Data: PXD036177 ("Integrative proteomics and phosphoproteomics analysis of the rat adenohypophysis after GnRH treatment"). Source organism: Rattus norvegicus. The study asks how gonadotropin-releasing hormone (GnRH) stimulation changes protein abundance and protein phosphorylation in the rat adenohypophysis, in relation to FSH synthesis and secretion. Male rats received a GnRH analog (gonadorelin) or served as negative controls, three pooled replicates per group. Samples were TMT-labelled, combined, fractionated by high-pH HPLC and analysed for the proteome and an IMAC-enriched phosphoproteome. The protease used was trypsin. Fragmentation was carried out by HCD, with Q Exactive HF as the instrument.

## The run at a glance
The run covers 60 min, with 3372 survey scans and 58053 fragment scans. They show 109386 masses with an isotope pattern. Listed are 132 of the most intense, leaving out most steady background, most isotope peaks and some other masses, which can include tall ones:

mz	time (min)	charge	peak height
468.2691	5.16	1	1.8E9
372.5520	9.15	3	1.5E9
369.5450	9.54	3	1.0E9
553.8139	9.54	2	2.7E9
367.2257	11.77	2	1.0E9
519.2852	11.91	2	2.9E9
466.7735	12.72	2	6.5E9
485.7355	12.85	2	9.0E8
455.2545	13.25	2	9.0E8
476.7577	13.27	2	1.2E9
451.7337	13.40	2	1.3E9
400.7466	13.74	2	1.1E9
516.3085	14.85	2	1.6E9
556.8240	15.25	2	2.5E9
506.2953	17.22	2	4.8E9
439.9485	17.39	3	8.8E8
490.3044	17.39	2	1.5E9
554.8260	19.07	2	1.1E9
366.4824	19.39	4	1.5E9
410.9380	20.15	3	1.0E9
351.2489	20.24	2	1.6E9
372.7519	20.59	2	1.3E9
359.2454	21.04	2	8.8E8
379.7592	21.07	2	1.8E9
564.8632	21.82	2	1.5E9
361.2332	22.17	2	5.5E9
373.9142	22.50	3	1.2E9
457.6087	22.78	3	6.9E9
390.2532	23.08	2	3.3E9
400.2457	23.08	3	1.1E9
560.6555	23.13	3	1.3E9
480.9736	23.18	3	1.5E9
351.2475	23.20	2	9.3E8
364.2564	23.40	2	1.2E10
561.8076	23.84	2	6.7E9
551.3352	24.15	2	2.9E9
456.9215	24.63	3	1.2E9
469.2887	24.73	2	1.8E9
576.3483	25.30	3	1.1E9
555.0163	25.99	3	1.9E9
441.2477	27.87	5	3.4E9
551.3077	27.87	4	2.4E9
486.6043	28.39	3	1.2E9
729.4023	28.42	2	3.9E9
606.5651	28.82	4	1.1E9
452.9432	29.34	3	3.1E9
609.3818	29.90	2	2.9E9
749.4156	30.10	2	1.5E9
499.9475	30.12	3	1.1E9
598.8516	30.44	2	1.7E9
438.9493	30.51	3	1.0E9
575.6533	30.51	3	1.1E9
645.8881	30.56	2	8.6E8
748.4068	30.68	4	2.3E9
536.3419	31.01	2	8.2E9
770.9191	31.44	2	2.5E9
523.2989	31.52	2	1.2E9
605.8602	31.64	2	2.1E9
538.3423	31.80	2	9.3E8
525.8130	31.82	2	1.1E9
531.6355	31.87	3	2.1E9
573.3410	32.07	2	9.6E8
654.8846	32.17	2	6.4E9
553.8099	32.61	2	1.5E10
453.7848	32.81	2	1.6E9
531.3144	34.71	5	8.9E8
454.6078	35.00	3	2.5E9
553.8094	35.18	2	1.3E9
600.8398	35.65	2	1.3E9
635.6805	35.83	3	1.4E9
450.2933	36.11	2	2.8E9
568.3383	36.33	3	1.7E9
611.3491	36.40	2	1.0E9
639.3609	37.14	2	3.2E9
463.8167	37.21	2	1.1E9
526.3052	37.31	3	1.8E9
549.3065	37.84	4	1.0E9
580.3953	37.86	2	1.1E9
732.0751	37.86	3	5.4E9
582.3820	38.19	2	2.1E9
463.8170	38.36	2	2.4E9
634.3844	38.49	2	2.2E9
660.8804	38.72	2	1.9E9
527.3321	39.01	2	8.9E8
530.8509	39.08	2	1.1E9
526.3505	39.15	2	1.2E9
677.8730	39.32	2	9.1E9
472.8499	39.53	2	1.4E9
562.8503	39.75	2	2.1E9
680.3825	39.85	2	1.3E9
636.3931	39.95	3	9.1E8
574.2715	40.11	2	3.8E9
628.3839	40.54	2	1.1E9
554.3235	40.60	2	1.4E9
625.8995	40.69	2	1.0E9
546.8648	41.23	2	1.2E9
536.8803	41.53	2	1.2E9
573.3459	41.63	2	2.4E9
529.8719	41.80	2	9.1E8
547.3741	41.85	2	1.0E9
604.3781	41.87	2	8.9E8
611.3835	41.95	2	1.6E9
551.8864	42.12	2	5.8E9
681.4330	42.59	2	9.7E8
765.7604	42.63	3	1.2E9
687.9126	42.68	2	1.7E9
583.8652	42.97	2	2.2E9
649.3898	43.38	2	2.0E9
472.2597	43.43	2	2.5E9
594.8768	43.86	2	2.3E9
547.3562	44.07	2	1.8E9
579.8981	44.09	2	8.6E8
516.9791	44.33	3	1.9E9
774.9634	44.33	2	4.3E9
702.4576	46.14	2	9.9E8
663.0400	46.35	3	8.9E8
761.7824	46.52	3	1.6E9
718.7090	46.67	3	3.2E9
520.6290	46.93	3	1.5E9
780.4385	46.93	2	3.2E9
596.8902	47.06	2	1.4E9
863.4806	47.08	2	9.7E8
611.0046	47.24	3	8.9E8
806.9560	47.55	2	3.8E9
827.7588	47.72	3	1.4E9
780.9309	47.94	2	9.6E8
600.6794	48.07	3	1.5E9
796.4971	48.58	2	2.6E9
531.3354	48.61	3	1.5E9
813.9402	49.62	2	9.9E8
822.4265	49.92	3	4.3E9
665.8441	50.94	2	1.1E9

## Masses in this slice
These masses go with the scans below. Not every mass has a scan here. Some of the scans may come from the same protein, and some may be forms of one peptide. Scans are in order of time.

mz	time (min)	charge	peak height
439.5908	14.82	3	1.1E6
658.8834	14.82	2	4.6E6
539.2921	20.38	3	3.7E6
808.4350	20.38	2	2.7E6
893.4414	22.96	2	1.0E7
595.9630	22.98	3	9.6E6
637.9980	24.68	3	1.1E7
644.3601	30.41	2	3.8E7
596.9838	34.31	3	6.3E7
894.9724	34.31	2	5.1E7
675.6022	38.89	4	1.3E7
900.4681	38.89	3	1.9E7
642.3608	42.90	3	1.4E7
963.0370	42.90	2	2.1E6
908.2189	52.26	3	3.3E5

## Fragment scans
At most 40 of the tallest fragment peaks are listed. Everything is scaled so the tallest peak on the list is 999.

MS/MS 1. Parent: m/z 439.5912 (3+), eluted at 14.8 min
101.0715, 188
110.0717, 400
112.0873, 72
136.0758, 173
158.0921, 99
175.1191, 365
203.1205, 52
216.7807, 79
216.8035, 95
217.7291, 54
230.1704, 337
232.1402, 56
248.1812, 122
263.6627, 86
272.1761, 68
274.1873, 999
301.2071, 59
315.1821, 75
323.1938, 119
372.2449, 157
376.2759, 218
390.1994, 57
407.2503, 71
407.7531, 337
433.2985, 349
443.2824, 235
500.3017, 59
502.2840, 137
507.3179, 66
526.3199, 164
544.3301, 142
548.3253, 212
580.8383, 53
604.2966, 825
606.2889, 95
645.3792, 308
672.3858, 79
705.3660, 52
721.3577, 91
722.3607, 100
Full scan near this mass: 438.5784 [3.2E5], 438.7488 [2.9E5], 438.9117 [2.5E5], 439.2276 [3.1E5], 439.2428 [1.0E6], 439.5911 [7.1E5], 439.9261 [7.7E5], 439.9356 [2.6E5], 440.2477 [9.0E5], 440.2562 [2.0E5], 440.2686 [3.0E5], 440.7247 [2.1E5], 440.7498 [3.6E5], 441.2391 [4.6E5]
Rank 1: [TMT6plex]-AAATQPDGK[TMT6plex]
Est. probability: 0.99
Protein: Staphylococcal nuclease domain-containing protein 1 (Snd1, Q66X93)
Assignments: 376.2759 (y1), 433.2985 (y2), 548.3253 (y3), 645.3792 (y4), 323.1938 (y4++), 301.2071 (b1), 372.2449 (b2), 443.2824 (b3), 544.3301 (b4), 672.3858 (b5), 526.3199 (b4-H2O), 101.0715 (imm. Q), 230.1704 (whole tag)

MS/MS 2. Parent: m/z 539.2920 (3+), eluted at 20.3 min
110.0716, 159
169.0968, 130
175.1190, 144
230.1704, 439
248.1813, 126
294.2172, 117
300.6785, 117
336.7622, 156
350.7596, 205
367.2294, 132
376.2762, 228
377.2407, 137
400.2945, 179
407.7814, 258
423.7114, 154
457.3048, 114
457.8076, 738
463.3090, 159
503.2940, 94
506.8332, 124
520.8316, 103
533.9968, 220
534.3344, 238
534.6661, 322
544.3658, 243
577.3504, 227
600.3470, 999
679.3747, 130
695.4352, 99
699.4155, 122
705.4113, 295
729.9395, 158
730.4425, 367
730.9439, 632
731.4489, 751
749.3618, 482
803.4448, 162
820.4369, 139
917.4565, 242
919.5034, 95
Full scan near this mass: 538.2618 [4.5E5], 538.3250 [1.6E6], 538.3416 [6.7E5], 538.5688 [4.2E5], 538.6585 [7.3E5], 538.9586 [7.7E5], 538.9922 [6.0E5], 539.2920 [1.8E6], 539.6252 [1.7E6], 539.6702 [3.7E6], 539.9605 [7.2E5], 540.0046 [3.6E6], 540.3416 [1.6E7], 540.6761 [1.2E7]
Rank 1: [TMT6plex]-SSGSSGGPAVPTVQR
Est. probability: 0.85
Protein: Staphylococcal nuclease domain-containing protein 1 (Snd1, Q66X93)
Assignments: 175.1190 (y1), 503.2940 (y4), 600.3470 (y5), 300.6785 (y5++), 699.4155 (y6), 749.3618 (b7), 917.4565 (b9), 230.1704 (whole tag)

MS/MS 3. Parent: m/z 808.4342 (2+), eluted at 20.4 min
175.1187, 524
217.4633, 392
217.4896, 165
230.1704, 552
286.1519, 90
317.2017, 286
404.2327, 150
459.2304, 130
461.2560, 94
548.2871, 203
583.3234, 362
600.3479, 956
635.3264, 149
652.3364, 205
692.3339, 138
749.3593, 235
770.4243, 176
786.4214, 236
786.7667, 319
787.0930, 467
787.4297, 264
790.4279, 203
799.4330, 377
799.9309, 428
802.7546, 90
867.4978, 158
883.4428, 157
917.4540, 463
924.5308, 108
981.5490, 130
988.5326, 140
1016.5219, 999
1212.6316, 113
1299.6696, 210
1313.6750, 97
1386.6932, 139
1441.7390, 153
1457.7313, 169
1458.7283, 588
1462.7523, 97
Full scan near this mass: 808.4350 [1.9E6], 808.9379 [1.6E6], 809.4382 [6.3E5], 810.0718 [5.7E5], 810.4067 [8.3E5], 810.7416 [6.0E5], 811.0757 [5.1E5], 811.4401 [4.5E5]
Same neutral mass as scan 2, at another charge and at about the same time. The peaks in common include scan 2's b7, b9, y1 and y5.
Rank 1: [TMT6plex]-SSGSSGGPAVPTVQR
Est. probability: 0.99
Protein: Staphylococcal nuclease domain-containing protein 1 (Snd1, Q66X93)
Assignments: 175.1187 (y1), 600.3479 (y5), 867.4978 (y8), 924.5308 (y9), 981.5490 (y10), 1212.6316 (y13), 1299.6696 (y14), 317.2017 (b1), 404.2327 (b2), 461.2560 (b3), 548.2871 (b4), 635.3264 (b5), 692.3339 (b6), 749.3593 (b7), 917.4540 (b9), 1016.5219 (b10), 1313.6750 (b13), 1441.7390 (b14), 286.1519 (y2-NH3), 583.3234 (y5-NH3), 799.4330 (precursor-H2O++), 799.9309 (precursor-NH3++), 230.1704 (whole tag)

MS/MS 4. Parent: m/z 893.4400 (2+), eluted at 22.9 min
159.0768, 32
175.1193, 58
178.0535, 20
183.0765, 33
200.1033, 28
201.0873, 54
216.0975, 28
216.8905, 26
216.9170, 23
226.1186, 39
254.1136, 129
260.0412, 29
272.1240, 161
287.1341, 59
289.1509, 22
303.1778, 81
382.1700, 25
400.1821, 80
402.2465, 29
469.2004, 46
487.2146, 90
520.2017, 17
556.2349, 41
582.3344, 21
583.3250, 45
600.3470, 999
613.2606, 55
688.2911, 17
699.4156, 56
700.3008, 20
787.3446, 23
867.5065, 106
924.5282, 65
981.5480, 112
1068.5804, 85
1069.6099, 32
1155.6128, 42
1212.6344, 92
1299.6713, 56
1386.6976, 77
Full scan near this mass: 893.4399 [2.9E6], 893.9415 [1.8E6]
Compared with scan 2, the neutral mass is about 170.01 Da heavier. The peaks in common include scan 2's y1, y5 and y6.
Rank 1: [Acetyl]-ASAQSSGSSGGPAVPTVQR
Est. probability: 0.99
Protein: Staphylococcal nuclease domain-containing protein 1 (Snd1, Q66X93)
Assignments: 175.1193 (y1), 303.1778 (y2), 402.2465 (y3), 600.3470 (y5), 699.4156 (y6), 867.5065 (y8), 924.5282 (y9), 981.5480 (y10), 1068.5804 (y11), 1155.6128 (y12), 1212.6344 (y13), 1299.6713 (y14), 1386.6976 (y15), 201.0873 (b2), 272.1240 (b3), 400.1821 (b4), 487.2146 (b5), 582.3344 (y5-H2O), 583.3250 (y5-NH3), 183.0765 (b2-H2O), 254.1136 (b3-H2O), 382.1700 (b4-H2O), 469.2004 (b5-H2O), 556.2349 (b6-H2O), 613.2606 (b7-H2O), 159.0768 (internal SA), 200.1033 (internal AQ), 216.0975 (internal QS), 226.1186 (internal GPA), 287.1341 (internal SAQ)

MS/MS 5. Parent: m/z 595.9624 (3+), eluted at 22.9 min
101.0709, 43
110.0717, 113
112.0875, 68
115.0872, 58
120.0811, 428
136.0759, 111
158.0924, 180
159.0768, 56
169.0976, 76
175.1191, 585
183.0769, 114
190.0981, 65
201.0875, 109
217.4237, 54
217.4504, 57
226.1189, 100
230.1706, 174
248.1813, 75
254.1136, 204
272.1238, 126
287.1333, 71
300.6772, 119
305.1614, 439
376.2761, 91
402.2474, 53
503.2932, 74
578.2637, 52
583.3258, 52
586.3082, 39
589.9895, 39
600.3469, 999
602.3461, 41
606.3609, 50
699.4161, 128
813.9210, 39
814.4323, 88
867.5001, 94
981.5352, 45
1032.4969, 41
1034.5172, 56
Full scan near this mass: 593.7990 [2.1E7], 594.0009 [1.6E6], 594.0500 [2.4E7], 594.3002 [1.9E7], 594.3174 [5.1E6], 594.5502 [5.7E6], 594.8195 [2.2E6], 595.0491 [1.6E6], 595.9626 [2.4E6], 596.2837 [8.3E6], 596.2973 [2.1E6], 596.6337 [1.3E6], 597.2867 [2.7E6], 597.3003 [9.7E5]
The same neutral mass as scan 4, at another charge and at about the same time. The peaks in common include that scan's b2, b3, y1, y3, y5, y6 and y8.
Rank 1: [Acetyl]-ASAQSSGSSGGPAVPTVQR
Est. probability: 0.99
Protein: Staphylococcal nuclease domain-containing protein 1 (Snd1, Q66X93)
Assignments: 175.1191 (y1), 402.2474 (y3), 503.2932 (y4), 600.3469 (y5), 300.6772 (y5++), 699.4161 (y6), 867.5001 (y8), 201.0875 (b2), 272.1238 (b3), 158.0924 (y1-NH3), 583.3258 (y5-NH3), 183.0769 (b2-H2O), 254.1136 (b3-H2O), 159.0768 (internal SA), 169.0976 (internal PA), 226.1189 (internal GPA), 287.1333 (internal SAQ), 101.0709 (imm. Q), 112.0875 (imm. R-NH3)

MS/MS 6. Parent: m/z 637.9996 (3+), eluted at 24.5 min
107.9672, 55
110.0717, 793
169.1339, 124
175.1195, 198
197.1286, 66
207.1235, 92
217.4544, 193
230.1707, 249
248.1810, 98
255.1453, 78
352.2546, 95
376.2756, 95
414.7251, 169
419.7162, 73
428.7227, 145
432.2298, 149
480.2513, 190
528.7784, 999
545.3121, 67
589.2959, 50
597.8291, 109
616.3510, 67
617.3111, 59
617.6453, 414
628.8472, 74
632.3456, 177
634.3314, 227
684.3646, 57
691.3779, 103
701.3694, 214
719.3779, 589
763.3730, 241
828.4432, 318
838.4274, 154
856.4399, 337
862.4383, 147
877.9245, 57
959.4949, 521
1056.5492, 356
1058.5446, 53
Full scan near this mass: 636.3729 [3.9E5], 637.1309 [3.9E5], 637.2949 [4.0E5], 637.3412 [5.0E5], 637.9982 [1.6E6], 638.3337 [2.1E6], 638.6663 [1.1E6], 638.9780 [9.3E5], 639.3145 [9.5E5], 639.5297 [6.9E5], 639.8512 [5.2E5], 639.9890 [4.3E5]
Rank 1: [TMT6plex]-SDISSHPPVEGAYAPR
Est. probability: 0.99
Protein: Staphylococcal nuclease domain-containing protein 1 (Snd1, Q66X93)
Assignments: 175.1195 (y1), 634.3314 (y6), 763.3730 (y7), 862.4383 (y8), 959.4949 (y9), 480.2513 (y9++), 1056.5492 (y10), 528.7784 (y10++), 432.2298 (b2), 545.3121 (b3), 632.3456 (b4), 719.3779 (b5), 856.4399 (b6), 428.7227 (b6++), 255.1453 (y2-NH3), 617.3111 (y6-NH3), 701.3694 (b5-H2O), 838.4274 (b6-H2O), 419.7162 (b6-H2O++), 828.4432 (a6), 169.1339 (internal PV-CO), 197.1286 (internal PV), 110.0717 (imm. H), 230.1707 (whole tag)

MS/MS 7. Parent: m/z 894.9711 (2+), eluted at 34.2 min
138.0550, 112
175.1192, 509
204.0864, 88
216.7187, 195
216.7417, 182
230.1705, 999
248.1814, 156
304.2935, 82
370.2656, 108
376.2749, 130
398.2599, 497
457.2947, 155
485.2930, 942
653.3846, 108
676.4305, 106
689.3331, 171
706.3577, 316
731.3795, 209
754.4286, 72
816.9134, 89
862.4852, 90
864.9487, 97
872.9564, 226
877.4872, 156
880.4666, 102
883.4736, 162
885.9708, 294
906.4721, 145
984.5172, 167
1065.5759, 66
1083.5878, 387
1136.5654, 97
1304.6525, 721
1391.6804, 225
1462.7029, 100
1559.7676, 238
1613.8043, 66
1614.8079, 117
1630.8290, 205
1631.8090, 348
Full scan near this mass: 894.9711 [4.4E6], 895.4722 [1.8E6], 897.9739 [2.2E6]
Rank 1: [TMT6plex]-PASPATETVPAFSER
Est. probability: 0.99
Protein: Staphylococcal nuclease domain-containing protein 1 (Snd1, Q66X93)
Assignments: 175.1192 (y1), 706.3577 (y6), 906.4721 (y8), 1136.5654 (y10), 1304.6525 (y12), 1391.6804 (y13), 1462.7029 (y14), 398.2599 (b2), 485.2930 (b3), 653.3846 (b5), 754.4286 (b6), 883.4736 (b7), 984.5172 (b8), 1083.5878 (b9), 1614.8079 (b14), 689.3331 (y6-NH3), 1065.5759 (b9-H2O), 370.2656 (a2), 457.2947 (a3), 885.9708 (precursor-H2O++), 230.1705 (whole tag)

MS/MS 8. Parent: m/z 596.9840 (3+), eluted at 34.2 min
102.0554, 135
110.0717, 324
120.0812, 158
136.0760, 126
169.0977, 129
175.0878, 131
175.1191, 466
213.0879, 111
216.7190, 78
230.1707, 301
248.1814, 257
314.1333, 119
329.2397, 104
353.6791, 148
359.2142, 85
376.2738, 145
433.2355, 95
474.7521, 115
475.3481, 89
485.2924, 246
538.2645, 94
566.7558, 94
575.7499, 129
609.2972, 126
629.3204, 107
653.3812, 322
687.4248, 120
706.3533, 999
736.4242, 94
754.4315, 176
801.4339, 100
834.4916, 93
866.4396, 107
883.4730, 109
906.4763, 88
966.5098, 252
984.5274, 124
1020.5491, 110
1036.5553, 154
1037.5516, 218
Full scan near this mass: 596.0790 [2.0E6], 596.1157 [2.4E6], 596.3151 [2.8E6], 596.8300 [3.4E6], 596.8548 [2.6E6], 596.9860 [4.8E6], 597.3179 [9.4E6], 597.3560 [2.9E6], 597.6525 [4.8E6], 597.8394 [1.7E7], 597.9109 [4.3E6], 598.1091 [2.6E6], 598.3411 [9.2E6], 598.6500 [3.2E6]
The same neutral mass as scan 7, in a different charge state and at about the same time. Shared peaks include that scan's b3, b5, b6, b7, b8, y1, y6 and y8.
Rank 1: [TMT6plex]-PASPATETVPAFSER
Est. probability: 0.99
Protein: Staphylococcal nuclease domain-containing protein 1 (Snd1, Q66X93)
Assignments: 175.1191 (y1), 538.2645 (y4), 609.2972 (y5), 706.3533 (y6), 353.6791 (y6++), 906.4763 (y8), 485.2924 (b3), 653.3812 (b5), 754.4315 (b6), 883.4730 (b7), 984.5274 (b8), 736.4242 (b6-H2O), 966.5098 (b8-H2O), 169.0977 (internal PA), 102.0554 (imm. E), 120.0812 (imm. F), 230.1707 (whole tag)

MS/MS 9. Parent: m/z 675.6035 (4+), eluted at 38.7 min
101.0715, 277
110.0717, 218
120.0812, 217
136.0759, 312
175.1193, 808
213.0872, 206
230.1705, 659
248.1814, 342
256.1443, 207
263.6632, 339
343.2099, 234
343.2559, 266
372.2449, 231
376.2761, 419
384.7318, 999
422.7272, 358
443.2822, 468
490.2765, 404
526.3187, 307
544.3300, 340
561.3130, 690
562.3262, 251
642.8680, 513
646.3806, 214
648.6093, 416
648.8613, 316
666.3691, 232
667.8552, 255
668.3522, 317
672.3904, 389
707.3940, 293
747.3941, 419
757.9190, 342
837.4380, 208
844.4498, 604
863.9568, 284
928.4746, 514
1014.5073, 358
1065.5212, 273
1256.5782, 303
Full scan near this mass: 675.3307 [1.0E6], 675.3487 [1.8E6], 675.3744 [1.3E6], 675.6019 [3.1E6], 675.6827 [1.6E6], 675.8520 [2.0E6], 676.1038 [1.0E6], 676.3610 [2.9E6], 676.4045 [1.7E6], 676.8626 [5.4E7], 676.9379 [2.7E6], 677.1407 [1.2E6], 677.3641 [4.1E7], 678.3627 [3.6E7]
Relative to scan 1, the neutral mass is about 1382.63 Da heavier. Recurring here: scan 1's b2, b3, b4 and b5. Moved by the same mass, divided by the ion's charge: that scan's y4++ to 1014.5073 (y16++ here).
Rank 1: [TMT6plex]-AAATQPDGK[TMT6plex]DTPDEPWAFPAR
Est. probability: 0.99
Protein: Staphylococcal nuclease domain-containing protein 1 (Snd1, Q66X93)
Assignments: 175.1193 (y1), 343.2099 (y3), 490.2765 (y4), 561.3130 (y5), 747.3941 (y6), 844.4498 (y7), 422.7272 (y7++), 1014.5073 (y16++), 372.2449 (b2), 443.2822 (b3), 544.3300 (b4), 672.3904 (b5), 707.3940 (b10++), 757.9190 (b11++), 863.9568 (b13++), 928.4746 (b14++), 526.3187 (b4-H2O), 213.0872 (internal PD), 101.0715 (imm. Q), 120.0812 (imm. F), 230.1705 (whole tag)

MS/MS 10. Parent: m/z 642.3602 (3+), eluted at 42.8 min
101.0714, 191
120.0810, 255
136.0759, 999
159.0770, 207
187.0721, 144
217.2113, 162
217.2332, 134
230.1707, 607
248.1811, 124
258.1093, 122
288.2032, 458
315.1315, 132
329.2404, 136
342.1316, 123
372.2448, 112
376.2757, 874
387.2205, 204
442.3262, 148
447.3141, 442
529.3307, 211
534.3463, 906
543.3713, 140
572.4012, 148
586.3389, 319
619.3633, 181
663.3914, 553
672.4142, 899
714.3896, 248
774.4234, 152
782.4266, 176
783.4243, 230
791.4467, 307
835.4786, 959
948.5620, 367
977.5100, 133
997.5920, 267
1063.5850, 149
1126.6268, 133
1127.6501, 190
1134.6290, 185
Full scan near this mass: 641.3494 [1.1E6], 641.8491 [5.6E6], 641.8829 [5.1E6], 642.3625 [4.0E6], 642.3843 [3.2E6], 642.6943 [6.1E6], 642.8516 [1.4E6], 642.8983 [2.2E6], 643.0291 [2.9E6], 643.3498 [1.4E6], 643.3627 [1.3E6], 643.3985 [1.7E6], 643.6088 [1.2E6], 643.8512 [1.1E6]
Rank 1: [TMT6plex]-VITEYLN[Deamidated]AQESAK[TMT6plex]
Est. probability: 0.99
Protein: Staphylococcal nuclease domain-containing protein 1 (Snd1, Q66X93)
Assignments: 376.2757 (y1), 447.3141 (y2), 534.3463 (y3), 663.3914 (y4), 791.4467 (y5), 977.5100 (y7), 329.2404 (b1), 442.3262 (b2), 543.3713 (b3), 672.4142 (b4), 835.4786 (b5), 948.5620 (b6), 1063.5850 (b7), 1134.6290 (b8), 774.4234 (y5-NH3), 387.2205 (y5-H2O++), 159.0770 (internal SA), 187.0721 (internal N[Deamidated]A), 258.1093 (internal QE), 315.1315 (internal N[Deamidated]AQ), 101.0714 (imm. Q), 136.0759 (imm. Y), 230.1707 (whole tag)

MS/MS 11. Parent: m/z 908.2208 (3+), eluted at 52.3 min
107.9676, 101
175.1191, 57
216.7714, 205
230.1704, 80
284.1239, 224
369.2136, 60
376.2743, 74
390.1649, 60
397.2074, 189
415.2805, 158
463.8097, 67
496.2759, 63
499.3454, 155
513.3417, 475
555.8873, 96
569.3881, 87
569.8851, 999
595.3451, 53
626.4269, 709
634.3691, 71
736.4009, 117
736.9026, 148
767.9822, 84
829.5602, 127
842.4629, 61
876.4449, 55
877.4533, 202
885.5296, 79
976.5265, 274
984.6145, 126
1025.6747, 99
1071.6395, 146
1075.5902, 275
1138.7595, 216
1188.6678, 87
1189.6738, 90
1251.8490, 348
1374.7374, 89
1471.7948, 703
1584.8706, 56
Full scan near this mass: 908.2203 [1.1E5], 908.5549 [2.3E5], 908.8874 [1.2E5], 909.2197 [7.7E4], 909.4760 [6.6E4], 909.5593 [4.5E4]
Rank 1: [TMT6plex]-K[TMT6plex]LEPVLLPGEIVVNEVNFVR
Est. probability: 0.90
Protein: Myotubularin related protein 10 (Mtmr10, G3V810)
Assignments: 175.1191 (y1), 634.3691 (y5), 877.4533 (y7), 976.5265 (y8), 1075.5902 (y9), 1188.6678 (y10), 1374.7374 (y12), 1471.7948 (y13), 736.4009 (y13++), 1584.8706 (y14), 829.5602 (b3), 415.2805 (b3++), 463.8097 (b4++), 1025.6747 (b5), 513.3417 (b5++), 1138.7595 (b6), 569.8851 (b6++), 1251.8490 (b7), 626.4269 (b7++), 767.9822 (b10++), 284.1239 (internal PGE), 397.2074 (internal LPGE), 496.2759 (internal PGEIV), 595.3451 (internal PGEIVV), 230.1704 (whole tag), 736.9026 (y13++ 13C), 1189.6738 (y10 13C)

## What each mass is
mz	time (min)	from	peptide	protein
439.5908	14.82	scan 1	[TMT6plex]-AAATQPDGK[TMT6plex]	Snd1
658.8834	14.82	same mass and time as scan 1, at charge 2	[TMT6plex]-AAATQPDGK[TMT6plex]	Snd1
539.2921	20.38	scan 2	[TMT6plex]-SSGSSGGPAVPTVQR	Snd1
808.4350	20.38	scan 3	[TMT6plex]-SSGSSGGPAVPTVQR	Snd1
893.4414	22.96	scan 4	[Acetyl]-ASAQSSGSSGGPAVPTVQR	Snd1
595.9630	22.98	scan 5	[Acetyl]-ASAQSSGSSGGPAVPTVQR	Snd1
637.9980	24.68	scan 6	[TMT6plex]-SDISSHPPVEGAYAPR	Snd1
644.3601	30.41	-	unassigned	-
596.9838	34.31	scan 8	[TMT6plex]-PASPATETVPAFSER	Snd1
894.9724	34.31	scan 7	[TMT6plex]-PASPATETVPAFSER	Snd1
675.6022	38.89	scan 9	[TMT6plex]-AAATQPDGK[TMT6plex]DTPDEPWAFPAR	Snd1
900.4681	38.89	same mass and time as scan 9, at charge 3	[TMT6plex]-AAATQPDGK[TMT6plex]DTPDEPWAFPAR	Snd1
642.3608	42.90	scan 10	[TMT6plex]-VITEYLN[Deamidated]AQESAK[TMT6plex]	Snd1
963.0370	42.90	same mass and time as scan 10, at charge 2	[TMT6plex]-VITEYLN[Deamidated]AQESAK[TMT6plex]	Snd1
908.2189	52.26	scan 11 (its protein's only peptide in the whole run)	[TMT6plex]-K[TMT6plex]LEPVLLPGEIVVNEVNFVR	Mtmr10 (rests on one peptide)

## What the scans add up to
- Scans 1, 2, 3, 4, 5, 6, 7, 8, 9 and 10: 7 peptides of Staphylococcal nuclease domain-containing protein 1 (Snd1, Q66X93). These scans cover residues 2-20, 62-82, 423-437, 715-730 and 873-885 of its 909 residues.